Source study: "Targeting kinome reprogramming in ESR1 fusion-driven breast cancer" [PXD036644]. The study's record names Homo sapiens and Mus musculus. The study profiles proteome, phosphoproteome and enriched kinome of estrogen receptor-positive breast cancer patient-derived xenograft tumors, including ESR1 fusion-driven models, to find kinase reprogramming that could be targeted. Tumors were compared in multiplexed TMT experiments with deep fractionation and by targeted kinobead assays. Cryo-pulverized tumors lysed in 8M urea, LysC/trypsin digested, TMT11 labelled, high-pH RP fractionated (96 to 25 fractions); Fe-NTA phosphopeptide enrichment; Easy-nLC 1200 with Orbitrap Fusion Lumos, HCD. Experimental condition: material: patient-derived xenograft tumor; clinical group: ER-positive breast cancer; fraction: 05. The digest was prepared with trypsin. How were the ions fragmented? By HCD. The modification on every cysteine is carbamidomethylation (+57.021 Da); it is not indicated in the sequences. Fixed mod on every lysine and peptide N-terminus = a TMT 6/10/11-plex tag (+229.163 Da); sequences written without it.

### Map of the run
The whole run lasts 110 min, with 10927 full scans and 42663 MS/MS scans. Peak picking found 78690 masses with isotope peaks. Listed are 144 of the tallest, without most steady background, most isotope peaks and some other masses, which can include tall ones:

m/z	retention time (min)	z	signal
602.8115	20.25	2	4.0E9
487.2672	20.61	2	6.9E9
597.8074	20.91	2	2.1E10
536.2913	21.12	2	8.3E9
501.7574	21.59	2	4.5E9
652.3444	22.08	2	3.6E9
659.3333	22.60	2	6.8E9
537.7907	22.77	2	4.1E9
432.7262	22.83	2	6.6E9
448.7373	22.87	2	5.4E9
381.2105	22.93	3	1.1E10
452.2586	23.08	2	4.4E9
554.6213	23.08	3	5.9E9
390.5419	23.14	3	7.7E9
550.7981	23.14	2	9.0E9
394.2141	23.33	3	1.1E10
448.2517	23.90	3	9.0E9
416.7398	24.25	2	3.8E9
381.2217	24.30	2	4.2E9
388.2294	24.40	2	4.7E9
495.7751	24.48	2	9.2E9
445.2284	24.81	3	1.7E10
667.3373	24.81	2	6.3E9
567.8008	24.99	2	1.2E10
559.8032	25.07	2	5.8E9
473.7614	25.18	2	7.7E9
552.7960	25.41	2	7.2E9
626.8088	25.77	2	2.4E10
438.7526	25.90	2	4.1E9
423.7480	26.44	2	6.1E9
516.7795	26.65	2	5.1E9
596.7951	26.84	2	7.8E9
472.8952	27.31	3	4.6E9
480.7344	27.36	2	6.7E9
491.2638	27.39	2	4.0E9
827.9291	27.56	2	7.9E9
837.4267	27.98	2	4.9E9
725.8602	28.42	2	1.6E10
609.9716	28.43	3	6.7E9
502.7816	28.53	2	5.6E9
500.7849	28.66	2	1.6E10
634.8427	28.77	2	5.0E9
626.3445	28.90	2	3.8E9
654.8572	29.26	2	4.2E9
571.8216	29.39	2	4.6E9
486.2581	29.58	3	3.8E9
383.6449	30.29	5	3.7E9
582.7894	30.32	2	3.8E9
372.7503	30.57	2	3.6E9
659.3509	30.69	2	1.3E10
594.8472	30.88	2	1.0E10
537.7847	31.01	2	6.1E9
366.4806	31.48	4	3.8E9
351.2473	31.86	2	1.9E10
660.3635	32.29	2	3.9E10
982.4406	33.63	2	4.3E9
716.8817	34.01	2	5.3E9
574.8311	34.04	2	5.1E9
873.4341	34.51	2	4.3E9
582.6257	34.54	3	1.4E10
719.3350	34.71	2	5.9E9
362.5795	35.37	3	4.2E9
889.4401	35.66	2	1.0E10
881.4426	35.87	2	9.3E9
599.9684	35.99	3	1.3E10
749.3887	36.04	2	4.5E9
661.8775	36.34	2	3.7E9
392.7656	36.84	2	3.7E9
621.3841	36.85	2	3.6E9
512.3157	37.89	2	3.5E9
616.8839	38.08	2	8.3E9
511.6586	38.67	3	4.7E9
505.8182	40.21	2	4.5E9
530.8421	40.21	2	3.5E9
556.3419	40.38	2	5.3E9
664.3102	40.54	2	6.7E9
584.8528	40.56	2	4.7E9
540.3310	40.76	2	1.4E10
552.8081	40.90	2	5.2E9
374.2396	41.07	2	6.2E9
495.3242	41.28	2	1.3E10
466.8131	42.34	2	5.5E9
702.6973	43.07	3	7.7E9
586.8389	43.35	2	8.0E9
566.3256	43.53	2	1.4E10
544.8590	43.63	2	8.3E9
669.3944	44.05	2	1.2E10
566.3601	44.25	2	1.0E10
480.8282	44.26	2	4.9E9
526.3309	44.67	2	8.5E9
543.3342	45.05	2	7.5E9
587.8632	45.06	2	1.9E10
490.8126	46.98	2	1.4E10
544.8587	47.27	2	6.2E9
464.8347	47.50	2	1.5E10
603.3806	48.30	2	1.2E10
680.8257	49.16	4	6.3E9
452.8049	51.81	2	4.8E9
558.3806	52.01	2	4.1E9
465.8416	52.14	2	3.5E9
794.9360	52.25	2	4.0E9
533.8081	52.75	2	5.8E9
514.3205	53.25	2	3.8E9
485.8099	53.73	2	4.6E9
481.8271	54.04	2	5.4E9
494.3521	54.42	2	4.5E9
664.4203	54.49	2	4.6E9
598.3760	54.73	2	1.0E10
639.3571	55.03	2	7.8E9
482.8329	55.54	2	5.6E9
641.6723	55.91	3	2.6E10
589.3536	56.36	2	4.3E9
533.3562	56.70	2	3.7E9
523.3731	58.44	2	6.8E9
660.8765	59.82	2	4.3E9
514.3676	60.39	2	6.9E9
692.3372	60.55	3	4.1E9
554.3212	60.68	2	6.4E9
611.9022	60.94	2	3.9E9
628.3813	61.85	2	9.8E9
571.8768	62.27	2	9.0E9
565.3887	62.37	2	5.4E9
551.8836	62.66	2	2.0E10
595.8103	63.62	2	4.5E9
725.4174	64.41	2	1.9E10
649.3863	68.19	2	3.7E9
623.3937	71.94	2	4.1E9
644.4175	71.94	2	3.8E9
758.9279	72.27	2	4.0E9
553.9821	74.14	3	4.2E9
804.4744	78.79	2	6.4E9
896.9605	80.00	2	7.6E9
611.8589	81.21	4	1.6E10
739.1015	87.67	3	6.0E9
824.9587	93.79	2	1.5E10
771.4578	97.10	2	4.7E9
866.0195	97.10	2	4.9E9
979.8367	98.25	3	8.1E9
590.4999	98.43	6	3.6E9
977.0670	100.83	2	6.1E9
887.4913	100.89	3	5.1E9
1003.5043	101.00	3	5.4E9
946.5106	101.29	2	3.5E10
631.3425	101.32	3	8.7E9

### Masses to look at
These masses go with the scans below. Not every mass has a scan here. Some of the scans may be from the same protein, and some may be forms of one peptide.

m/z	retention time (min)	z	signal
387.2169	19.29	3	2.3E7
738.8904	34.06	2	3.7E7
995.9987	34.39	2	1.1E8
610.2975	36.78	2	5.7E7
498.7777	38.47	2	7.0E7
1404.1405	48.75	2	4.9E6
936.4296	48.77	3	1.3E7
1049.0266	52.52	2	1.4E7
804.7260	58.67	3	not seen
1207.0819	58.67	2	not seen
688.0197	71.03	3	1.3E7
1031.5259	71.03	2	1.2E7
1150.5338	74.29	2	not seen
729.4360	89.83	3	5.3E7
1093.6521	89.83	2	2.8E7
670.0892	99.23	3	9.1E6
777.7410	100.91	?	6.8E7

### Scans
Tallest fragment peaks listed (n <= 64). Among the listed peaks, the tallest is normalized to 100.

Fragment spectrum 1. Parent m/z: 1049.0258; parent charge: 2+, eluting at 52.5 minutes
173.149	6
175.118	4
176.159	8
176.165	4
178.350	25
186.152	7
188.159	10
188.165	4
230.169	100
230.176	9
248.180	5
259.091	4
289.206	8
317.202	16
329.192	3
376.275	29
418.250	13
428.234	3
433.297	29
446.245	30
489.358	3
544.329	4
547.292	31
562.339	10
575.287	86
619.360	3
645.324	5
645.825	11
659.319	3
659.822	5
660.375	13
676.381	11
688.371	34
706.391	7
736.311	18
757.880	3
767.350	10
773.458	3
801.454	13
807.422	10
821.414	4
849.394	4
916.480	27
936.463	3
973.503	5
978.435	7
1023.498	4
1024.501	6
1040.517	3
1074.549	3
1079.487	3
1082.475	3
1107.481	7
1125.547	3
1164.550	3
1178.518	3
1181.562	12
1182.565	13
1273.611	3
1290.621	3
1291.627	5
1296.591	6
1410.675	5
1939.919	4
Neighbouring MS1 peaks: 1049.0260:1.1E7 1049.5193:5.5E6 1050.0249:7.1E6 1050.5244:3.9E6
Fragment annotation: 376.275 [y1 +K], 433.297 [y2 +G], 562.339 [y3 +E], 676.381 [y4 +N], 807.422 [y5 +M], 936.463 [y6 +E], 1023.498 [y7 +S], 1181.562 [y9 +GT], 1296.591 [y10 +D], 317.202 [b1 +S], 446.245 [b2 +E], 575.287 [b3 +E], 688.371 [b4 +I], 801.454 [b5 +I], 916.480 [b6 +D], 973.503 [b7 +G], 1074.549 [b8 +T], 1290.621 [b10 +SE], 544.329 [y3-H2O], 428.234 [b2-H2O], 289.206 [a1], 418.250 [a2], 547.292 [a3], 660.375 [a4], 773.458 [a5], 1040.517 [precursor-NH3^2], 259.091 [int. EE], 230.169 [whole tag], 1182.565 [y9 13C]
Plausible peptides:
#1 SEEIIDGTSEMNEGK: confident, 99%
From: Sp110 nuclear body protein (SP110, Q9HB58)

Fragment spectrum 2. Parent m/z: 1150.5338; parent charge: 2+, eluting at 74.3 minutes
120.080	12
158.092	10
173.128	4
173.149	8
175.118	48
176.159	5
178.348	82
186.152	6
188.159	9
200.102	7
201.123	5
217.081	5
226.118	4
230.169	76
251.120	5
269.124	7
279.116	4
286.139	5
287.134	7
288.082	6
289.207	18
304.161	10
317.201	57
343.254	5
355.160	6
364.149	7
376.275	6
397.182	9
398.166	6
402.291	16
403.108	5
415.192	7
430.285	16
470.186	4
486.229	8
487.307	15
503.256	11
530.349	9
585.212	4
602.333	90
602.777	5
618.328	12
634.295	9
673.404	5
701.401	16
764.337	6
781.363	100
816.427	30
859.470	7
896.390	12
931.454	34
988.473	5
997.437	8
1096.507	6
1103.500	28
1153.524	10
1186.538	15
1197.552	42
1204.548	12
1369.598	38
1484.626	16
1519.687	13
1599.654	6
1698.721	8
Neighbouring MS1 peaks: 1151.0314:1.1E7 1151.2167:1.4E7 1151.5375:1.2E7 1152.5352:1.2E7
Fragment annotation: 175.118 [y1 +R], 304.161 [y2 +E], 503.256 [y4 +AQ], 634.295 [y5 +M], 781.363 [y6 +F], 896.390 [y7 +D], 997.437 [y8 +T], 1096.507 [y9 +V], 1197.552 [y10 +T], 1369.598 [y12 +GD], 1484.626 [y13 +D], 1599.654 [y14 +D], 1698.721 [y15 +V], 317.201 [b1 +S], 430.285 [b2 +L], 487.307 [b3 +G], 602.333 [b4 +D], 701.401 [b5 +V], 816.427 [b6 +D], 931.454 [b7 +D], 988.473 [b8 +G], 1103.500 [b9 +D], 1204.548 [b10 +T], 1519.687 [b13 +VTD], 158.092 [y1-NH3], 287.134 [y2-NH3], 415.192 [y3-NH3], 486.229 [y4-NH3], 764.337 [y6-NH3], 1186.538 [b10-H2O], 289.207 [a1], 402.291 [a2], 673.404 [a5], 173.128 [int. TV-CO], 200.102 [int. AQ], 201.123 [int. TV], 217.081 [int. DT], 251.120 [int. FM-CO], 279.116 [int. FM], 286.139 [int. LGD], 288.082 [int. DDG], 364.149 [int. TDF], 403.108 [int. DDGD], 120.080 [Imm-F], 230.169 [whole tag]
Plausible peptides:
#1 SLGDVDDGDTVTDFMAQER: confident, 99%
From: Ribosome-releasing factor 2, mitochondrial (GFM2, Q969S9)

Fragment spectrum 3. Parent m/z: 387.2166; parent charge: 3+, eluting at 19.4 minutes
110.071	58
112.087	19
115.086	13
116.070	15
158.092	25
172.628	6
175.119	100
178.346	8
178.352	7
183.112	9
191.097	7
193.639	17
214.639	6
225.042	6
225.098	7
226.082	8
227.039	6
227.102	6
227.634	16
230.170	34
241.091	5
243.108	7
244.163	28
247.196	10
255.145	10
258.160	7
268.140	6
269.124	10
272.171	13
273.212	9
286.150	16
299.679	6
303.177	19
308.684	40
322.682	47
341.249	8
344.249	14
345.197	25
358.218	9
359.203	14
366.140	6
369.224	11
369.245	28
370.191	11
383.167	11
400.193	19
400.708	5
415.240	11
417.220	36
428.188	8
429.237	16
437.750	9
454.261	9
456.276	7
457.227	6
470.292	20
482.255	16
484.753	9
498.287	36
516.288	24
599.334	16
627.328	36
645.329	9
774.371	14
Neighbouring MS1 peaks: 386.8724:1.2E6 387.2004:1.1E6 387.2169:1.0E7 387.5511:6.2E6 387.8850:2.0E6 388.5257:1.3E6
Fragment annotation: 175.119 [y1 +R], 303.177 [y2 +Q], 417.220 [y3 +N], 516.288 [y4 +V], 645.329 [y5 +E], 774.371 [y6 +E], 193.639 [b1^2 +R], 258.160 [b2^2 +E], 322.682 [b3^2 +E], 429.237 [b5^2 +VN], 158.092 [y1-NH3], 286.150 [y2-NH3], 400.193 [y3-NH3], 498.287 [b2-NH3], 627.328 [b3-NH3], 484.753 [b6-NH3^2], 243.108 [int. NQ], 112.087 [Imm-R-NH3], 230.170 [whole tag]
Plausible peptides:
#1 REEVNQR: confident, 99%
From: Nuclear receptor-binding protein (NRBP1, Q9UHY1)

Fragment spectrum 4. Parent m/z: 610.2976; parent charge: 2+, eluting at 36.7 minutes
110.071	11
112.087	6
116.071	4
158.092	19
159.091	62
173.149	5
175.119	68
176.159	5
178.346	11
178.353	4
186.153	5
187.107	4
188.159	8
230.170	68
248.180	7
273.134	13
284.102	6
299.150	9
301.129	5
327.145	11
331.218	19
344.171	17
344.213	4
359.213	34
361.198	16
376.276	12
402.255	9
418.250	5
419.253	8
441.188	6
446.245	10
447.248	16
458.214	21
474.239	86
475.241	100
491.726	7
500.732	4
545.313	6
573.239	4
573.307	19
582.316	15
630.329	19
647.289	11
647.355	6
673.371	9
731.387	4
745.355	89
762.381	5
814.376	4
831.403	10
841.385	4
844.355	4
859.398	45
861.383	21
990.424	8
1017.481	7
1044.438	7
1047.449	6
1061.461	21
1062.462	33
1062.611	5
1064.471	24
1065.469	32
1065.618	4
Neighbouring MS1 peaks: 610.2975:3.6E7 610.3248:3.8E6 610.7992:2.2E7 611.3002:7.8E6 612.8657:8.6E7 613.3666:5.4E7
Fragment annotation: 175.119 [y1 +R], 361.198 [y2 +W], 475.241 [y3 +N], 647.289 [y5 +GD], 861.383 [y7 +DV], 359.213 [b1 +E], 474.239 [b2 +D], 573.307 [b3 +V], 630.329 [b4 +G], 745.355 [b5 +D], 859.398 [b6 +N], 158.092 [y1-NH3], 344.171 [y2-NH3], 458.214 [y3-NH3], 573.239 [y4-NH3], 844.355 [y7-NH3], 841.385 [b6-H2O], 331.218 [a1], 446.245 [a2], 545.313 [a3], 831.403 [a6], 273.134 [int. NW-CO], 301.129 [int. NW], 112.087 [Imm-R-NH3], 159.091 [Imm-W], 230.170 [whole tag]
Plausible peptides:
#1 EDVGDNWR: confident, 99%
From: Protein Hook homolog 1 (HOOK1, Q9UJC3)

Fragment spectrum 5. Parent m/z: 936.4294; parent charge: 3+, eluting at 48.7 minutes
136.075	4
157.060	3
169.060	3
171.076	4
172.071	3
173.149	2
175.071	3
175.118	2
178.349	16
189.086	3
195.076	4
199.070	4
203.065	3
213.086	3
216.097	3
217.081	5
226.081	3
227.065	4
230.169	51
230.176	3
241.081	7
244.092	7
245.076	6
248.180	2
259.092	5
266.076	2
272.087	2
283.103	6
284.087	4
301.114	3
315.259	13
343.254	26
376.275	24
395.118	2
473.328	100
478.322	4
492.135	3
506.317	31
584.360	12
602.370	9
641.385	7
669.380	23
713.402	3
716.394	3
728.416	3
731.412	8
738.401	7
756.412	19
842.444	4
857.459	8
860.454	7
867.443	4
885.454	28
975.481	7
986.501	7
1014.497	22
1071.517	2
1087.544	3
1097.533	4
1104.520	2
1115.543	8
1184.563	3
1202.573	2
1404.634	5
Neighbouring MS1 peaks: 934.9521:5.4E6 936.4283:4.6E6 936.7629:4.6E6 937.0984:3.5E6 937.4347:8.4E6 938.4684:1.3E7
Fragment annotation: 376.275 [y1 +K], 473.328 [y2 +P], 602.370 [y3 +E], 731.412 [y4 +E], 860.454 [y5 +E], 975.481 [y6 +D], 1104.520 [y7 +E], 343.254 [b1 +I], 506.317 [b2 +Y], 669.380 [b3 +Y], 756.412 [b4 +S], 885.454 [b5 +E], 1014.497 [b6 +E], 1115.543 [b7 +T], 1202.573 [b8 +S], 1404.634 [b10 +SD], 584.360 [y3-H2O], 713.402 [y4-H2O], 842.444 [y5-H2O], 738.401 [b4-H2O], 867.443 [b5-H2O], 1097.533 [b7-H2O], 1184.563 [b8-H2O], 315.259 [a1], 478.322 [a2], 641.385 [a3], 728.416 [a4], 857.459 [a5], 986.501 [a6], 1087.544 [a7], 157.060 [int. SS-H2O], 171.076 [int. TS-H2O], 172.071 [int. GN], 175.071 [int. SS], 189.086 [int. TS], 199.070 [int. SE-H2O], 203.065 [int. SD], 216.097 [int. DQ-CO], 217.081 [int. SE], 227.065 [int. ED-H2O], 241.081 [int. EE-H2O], 244.092 [int. DQ], 245.076 [int. ED], 259.092 [int. EE], 301.114 [int. DQG], 136.075 [Imm-Y], 230.169 [whole tag]
Plausible peptides:
#1 IYYSEETSSDQGNEDEEEPK: confident, 99%
From: 1-phosphatidylinositol 4,5-bisphosphate phosphodiesterase gamma-1 (PLCG1, P19174)

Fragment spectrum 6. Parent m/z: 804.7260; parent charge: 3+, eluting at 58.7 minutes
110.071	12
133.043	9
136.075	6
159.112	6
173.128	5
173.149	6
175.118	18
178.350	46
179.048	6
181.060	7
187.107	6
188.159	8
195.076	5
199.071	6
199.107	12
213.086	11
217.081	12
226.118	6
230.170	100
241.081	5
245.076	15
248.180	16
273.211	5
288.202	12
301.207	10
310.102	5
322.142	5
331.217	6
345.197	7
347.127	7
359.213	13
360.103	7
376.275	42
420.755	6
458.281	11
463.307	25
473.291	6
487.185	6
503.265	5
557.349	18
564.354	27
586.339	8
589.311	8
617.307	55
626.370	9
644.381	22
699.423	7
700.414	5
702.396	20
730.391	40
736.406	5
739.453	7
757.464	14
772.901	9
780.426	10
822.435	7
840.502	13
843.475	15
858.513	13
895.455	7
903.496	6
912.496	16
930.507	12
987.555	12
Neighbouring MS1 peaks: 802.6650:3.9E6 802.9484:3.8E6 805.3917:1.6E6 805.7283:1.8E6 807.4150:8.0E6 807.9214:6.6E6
Fragment annotation: 376.275 [y1 +K], 463.307 [y2 +S], 564.354 [y3 +T], 780.426 [y5 +SE], 895.455 [y6 +D], 345.197 [b1 +D], 503.265 [b3 +GT], 617.307 [b4 +N], 730.391 [b5 +L], 843.475 [b6 +L], 930.507 [b7 +S], 912.496 [b7-H2O], 589.311 [a4], 702.396 [a5], 360.103 [int. DED], 230.170 [whole tag]
Plausible peptides:
#1 DGTNLLSVDEDEDSETSK: confident, 99%
From: Sentrin-specific protease 6 (SENP6, Q9GZR1)

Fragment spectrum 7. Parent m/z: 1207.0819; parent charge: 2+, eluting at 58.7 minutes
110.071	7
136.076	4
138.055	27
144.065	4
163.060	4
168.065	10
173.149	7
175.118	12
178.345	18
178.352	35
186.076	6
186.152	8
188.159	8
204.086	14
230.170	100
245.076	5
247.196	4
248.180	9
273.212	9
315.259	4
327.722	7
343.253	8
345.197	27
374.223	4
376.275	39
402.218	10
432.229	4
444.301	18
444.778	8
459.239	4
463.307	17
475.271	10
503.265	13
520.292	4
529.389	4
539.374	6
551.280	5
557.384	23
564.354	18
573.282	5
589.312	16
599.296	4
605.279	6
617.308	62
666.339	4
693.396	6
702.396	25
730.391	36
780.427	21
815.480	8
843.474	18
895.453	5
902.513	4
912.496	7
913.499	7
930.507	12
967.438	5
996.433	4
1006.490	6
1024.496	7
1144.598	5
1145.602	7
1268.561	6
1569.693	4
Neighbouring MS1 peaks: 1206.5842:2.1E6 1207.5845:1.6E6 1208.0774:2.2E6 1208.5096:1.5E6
Fragment annotation: 376.275 [y1 +K], 463.307 [y2 +S], 564.354 [y3 +T], 693.396 [y4 +E], 780.427 [y5 +S], 895.453 [y6 +D], 1024.496 [y7 +E], 1268.561 [y9 +ED], 1569.693 [y12 +SVD], 345.197 [b1 +D], 402.218 [b2 +G], 503.265 [b3 +T], 617.308 [b4 +N], 730.391 [b5 +L], 843.474 [b6 +L], 930.507 [b7 +S], 1144.598 [b9 +VD], 1006.490 [y7-H2O], 599.296 [b4-H2O], 912.496 [b7-H2O], 374.223 [a2], 475.271 [a3], 589.312 [a4], 702.396 [a5], 815.480 [a6], 902.513 [a7], 245.076 [int. DE], 230.170 [whole tag], 913.499 [b7-H2O 13C], 1145.602 [b9 13C]
Plausible peptides:
#1 DGTNLLSVDEDEDSETSK isolated at M+1: confident, 99%
From: Sentrin-specific protease 6 (SENP6, Q9GZR1)

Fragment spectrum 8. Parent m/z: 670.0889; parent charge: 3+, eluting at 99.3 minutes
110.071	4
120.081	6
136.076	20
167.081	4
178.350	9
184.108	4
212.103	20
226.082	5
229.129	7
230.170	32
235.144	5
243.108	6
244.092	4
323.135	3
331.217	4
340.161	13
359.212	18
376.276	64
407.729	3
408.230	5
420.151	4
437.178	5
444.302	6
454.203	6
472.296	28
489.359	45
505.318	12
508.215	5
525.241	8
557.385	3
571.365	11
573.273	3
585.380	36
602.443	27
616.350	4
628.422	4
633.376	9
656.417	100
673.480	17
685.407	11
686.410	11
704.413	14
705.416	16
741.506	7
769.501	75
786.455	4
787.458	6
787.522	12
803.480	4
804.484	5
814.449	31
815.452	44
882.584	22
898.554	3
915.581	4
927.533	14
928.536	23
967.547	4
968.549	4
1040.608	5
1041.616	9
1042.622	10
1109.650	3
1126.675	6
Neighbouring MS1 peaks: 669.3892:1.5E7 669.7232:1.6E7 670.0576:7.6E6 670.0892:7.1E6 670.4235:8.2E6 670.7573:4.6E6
Fragment annotation: 376.276 [y1 +K], 489.359 [y2 +L], 602.443 [y3 +L], 673.480 [y4 +A], 787.522 [y5 +N], 915.581 [y6 +Q], 1126.675 [y8 +PN], 359.212 [b1 +E], 472.296 [b2 +I], 585.380 [b3 +L], 656.417 [b4 +A], 769.501 [b5 +L], 882.584 [b6 +I], 898.554 [y6-NH3], 1109.650 [y8-NH3], 331.217 [a1], 444.302 [a2], 557.385 [a3], 628.422 [a4], 741.506 [a5], 184.108 [int. PN-CO], 212.103 [int. PN], 243.108 [int. NQ], 340.161 [int. PNQ], 454.203 [int. PNQN], 525.241 [int. PNQNA], 230.170 [whole tag]
Plausible peptides:
#1 EILALIPNQNALLK: confident, 99%
From: Centromere protein Q (CENPQ, Q7L2Z9)
Likely interfering peptide: ELVNEIIYVAQEK (3+), giving 505.318 [y2], 571.365 [b3], 633.376 [y3], 685.407 [b4], 704.413 [y4], 803.480 [y5], 814.449 [b5], 927.533 [b6]

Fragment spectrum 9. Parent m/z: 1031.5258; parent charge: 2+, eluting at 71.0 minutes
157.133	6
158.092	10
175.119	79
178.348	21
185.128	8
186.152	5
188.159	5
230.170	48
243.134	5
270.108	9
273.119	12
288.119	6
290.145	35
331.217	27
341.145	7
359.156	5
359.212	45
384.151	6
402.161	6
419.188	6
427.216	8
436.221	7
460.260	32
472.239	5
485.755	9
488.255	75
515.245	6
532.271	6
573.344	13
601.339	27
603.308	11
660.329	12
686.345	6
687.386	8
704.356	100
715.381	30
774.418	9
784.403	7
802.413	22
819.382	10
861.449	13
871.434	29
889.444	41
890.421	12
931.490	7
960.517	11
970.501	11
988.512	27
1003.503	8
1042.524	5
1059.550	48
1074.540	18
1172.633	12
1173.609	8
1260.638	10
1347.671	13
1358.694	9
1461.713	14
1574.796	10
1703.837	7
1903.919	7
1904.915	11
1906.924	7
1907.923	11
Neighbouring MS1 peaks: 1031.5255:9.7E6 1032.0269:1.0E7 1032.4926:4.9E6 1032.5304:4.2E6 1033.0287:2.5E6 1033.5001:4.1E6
Fragment annotation: 175.119 [y1 +R], 290.145 [y2 +D], 419.188 [y3 +E], 532.271 [y4 +L], 603.308 [y5 +A], 704.356 [y6 +T], 819.382 [y7 +D], 890.421 [y8 +A], 1003.503 [y9 +I], 1074.540 [y10 +A], 1173.609 [y11 +V], 1260.638 [y12 +S], 1347.671 [y13 +S], 1461.713 [y14 +N], 1574.796 [y15 +L], 1703.837 [y16 +E], 359.212 [b1 +E], 488.255 [b2 +E], 601.339 [b3 +L], 715.381 [b4 +N], 802.413 [b5 +S], 889.444 [b6 +S], 988.512 [b7 +V], 1059.550 [b8 +A], 1172.633 [b9 +I], 1358.694 [b11 +AD], 158.092 [y1-NH3], 273.119 [y2-NH3], 402.161 [y3-NH3], 515.245 [y4-NH3], 686.345 [y6-H2O], 784.403 [b5-H2O], 871.434 [b6-H2O], 970.501 [b7-H2O], 1042.524 [b8-NH3], 331.217 [a1], 460.260 [a2], 573.344 [a3], 687.386 [a4], 774.418 [a5], 861.449 [a6], 960.517 [a7], 157.133 [int. AI-CO], 185.128 [int. AI], 243.134 [int. EL], 270.108 [int. ADT-H2O], 288.119 [int. ADT], 359.156 [int. ADTA], 230.170 [whole tag]
Plausible peptides:
#1 EELNSSVAIADTALEDR: confident, 99%
From: S1 RNA-binding domain-containing protein 1 (SRBD1, Q8N5C6)

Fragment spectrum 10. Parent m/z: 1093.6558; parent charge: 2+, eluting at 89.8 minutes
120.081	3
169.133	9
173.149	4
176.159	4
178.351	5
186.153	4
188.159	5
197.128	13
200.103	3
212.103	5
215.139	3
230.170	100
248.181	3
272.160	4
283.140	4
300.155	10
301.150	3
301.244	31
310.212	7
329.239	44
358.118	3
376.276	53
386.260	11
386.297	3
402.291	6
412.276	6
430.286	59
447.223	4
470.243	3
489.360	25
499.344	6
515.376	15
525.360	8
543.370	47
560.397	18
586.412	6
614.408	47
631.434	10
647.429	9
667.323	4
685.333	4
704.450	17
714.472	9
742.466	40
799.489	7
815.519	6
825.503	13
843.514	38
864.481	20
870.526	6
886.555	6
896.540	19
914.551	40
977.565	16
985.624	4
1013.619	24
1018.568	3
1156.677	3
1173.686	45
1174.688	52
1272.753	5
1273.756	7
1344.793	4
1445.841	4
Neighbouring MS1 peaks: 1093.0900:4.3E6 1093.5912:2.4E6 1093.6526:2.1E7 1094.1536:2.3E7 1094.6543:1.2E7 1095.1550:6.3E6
Fragment annotation: 376.276 [y1 +K], 489.360 [y2 +L], 560.397 [y3 +A], 647.429 [y4 +S], 704.450 [y5 +G], 864.481 [y6 +C], 977.565 [y7 +L], 1173.686 [y9 +PV], 1272.753 [y10 +V], 329.239 [b1 +V], 430.286 [b2 +T], 543.370 [b3 +L], 614.408 [b4 +A], 742.466 [b5 +Q], 843.514 [b6 +T], 914.551 [b7 +A], 1013.619 [b8 +V], 412.276 [b2-H2O], 525.360 [b3-H2O], 825.503 [b6-H2O], 896.540 [b7-H2O], 301.244 [a1], 402.291 [a2], 515.376 [a3], 586.412 [a4], 714.472 [a5], 815.519 [a6], 886.555 [a7], 985.624 [a8], 169.133 [int. VP-CO], 197.128 [int. VP], 200.103 [int. AQ], 215.139 [int. TL], 272.160 [int. TAV], 283.140 [int. AQT-H2O], 301.150 [int. AQT], 310.212 [int. PVL], 470.243 [int. PVLC], 230.170 [whole tag], 1174.688 [y9 13C], 1273.756 [y10 13C]
Plausible peptides:
#1 VTLAQTAVPVLCGSALK: confident, 99%
From: Ribosome-releasing factor 2, mitochondrial (GFM2, Q969S9)

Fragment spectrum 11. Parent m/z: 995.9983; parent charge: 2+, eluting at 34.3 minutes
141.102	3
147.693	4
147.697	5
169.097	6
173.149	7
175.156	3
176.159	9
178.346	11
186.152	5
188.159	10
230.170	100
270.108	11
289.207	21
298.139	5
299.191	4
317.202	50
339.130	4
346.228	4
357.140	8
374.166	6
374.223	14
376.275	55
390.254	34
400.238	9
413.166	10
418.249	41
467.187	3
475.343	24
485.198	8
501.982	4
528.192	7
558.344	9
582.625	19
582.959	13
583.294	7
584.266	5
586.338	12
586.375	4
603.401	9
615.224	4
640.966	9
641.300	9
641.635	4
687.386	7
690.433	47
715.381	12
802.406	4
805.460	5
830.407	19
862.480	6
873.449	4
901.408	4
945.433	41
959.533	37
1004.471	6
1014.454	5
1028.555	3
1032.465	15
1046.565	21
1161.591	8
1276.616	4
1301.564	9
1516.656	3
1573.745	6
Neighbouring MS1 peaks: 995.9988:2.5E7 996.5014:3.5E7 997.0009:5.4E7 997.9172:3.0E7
Fragment annotation: 376.275 [y1 +K], 475.343 [y2 +V], 603.401 [y3 +Q], 690.433 [y4 +S], 805.460 [y5 +D], 862.480 [y6 +G], 959.533 [y7 +P], 1046.565 [y8 +S], 1161.591 [y9 +D], 1276.616 [y10 +D], 1573.745 [y13 +PAE], 317.202 [b1 +S], 418.249 [b2 +T], 586.338 [b4 +PA], 715.381 [b5 +E], 830.407 [b6 +D], 945.433 [b7 +D], 1032.465 [b8 +S], 1301.564 [b11 +PGD], 1516.656 [b13 +SQ], 586.375 [y3-NH3], 1028.555 [y8-H2O], 400.238 [b2-H2O], 1014.454 [b8-H2O], 289.207 [a1], 390.254 [a2], 558.344 [a4], 687.386 [a5], 802.406 [a6], 1004.471 [a8], 141.102 [int. PA-CO], 169.097 [int. PA], 270.108 [int. PGD], 298.139 [int. PAE], 357.140 [int. DSPG], 413.166 [int. PAED], 485.198 [int. PGDSQ], 528.192 [int. PAEDD], 584.266 [int. PGDSQV], 615.224 [int. PAEDDS], 230.170 [whole tag]
Plausible peptides:
#1 STPAEDDSPGDSQVK: confident, 99%
From: Isoform 4 of LIM domain and actin-binding protein 1 (LIMA1, Q9UHB6-4)

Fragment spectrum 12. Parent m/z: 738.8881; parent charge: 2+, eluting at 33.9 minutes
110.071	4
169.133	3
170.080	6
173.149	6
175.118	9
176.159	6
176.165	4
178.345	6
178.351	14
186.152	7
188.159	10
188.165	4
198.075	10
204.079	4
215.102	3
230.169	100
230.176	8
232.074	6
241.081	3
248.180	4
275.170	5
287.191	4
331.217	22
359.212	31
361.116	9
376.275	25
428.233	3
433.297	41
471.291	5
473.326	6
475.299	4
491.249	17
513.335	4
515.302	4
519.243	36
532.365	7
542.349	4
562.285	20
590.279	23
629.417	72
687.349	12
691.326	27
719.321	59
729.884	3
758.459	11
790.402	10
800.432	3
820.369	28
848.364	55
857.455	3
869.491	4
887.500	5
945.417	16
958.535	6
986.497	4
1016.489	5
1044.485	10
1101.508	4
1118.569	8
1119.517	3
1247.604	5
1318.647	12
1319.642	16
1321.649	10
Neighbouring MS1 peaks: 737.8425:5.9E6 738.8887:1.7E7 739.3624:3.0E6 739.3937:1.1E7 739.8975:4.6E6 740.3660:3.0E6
Fragment annotation: 376.275 [y1 +K], 433.297 [y2 +G], 532.365 [y3 +V], 629.417 [y4 +P], 758.459 [y5 +E], 887.500 [y6 +E], 958.535 [y7 +A], 1118.569 [y8 +C], 359.212 [b1 +E], 519.243 [b2 +C], 590.279 [b3 +A], 719.321 [b4 +E], 848.364 [b5 +E], 945.417 [b6 +P], 1044.485 [b7 +V], 1101.508 [b8 +G], 869.491 [y6-H2O], 331.217 [a1], 491.249 [a2], 562.285 [a3], 691.326 [a4], 820.369 [a5], 1016.489 [a7], 729.884 [precursor-H2O^2], 204.079 [int. CA-CO], 232.074 [int. CA], 361.116 [int. CAE], 230.169 [whole tag]
Plausible peptides:
#1 ECAEEPVGK: confident, 99%
From: Golgi apparatus protein 1 (Glg1, Q61543, Mus musculus)

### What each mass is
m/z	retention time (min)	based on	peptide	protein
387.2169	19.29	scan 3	REEVNQR	NRBP1
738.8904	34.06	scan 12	ECAEEPVGK	Glg1
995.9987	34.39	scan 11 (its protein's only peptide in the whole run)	STPAEDDSPGDSQVK	LIMA1 (rests on one peptide)
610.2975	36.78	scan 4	EDVGDNWR	HOOK1
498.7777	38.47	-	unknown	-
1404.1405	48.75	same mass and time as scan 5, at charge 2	IYYSEETSSDQGNEDEEEPK	PLCG1
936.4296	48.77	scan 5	IYYSEETSSDQGNEDEEEPK	PLCG1
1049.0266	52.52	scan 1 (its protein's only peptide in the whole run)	SEEIIDGTSEMNEGK	SP110 (rests on one peptide)
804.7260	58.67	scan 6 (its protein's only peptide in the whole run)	DGTNLLSVDEDEDSETSK	SENP6 (rests on one peptide)
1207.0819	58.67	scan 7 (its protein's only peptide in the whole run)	DGTNLLSVDEDEDSETSK isolated at M+1	SENP6 (rests on one peptide)
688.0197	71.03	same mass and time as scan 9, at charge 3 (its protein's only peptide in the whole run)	EELNSSVAIADTALEDR	SRBD1 (rests on one peptide)
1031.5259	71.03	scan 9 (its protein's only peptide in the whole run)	EELNSSVAIADTALEDR	SRBD1 (rests on one peptide)
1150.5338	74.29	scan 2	SLGDVDDGDTVTDFMAQER	GFM2
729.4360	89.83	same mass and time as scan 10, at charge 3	VTLAQTAVPVLCGSALK	GFM2
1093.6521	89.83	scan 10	VTLAQTAVPVLCGSALK	GFM2
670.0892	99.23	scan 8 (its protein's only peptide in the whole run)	EILALIPNQNALLK	CENPQ (rests on one peptide)
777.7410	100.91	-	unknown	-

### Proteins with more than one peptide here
- Scans 2 and 10: 2 peptides of Ribosome-releasing factor 2, mitochondrial (GFM2, Q969S9). These scans cover residues 99-117 and 318-334 of its 779 residues.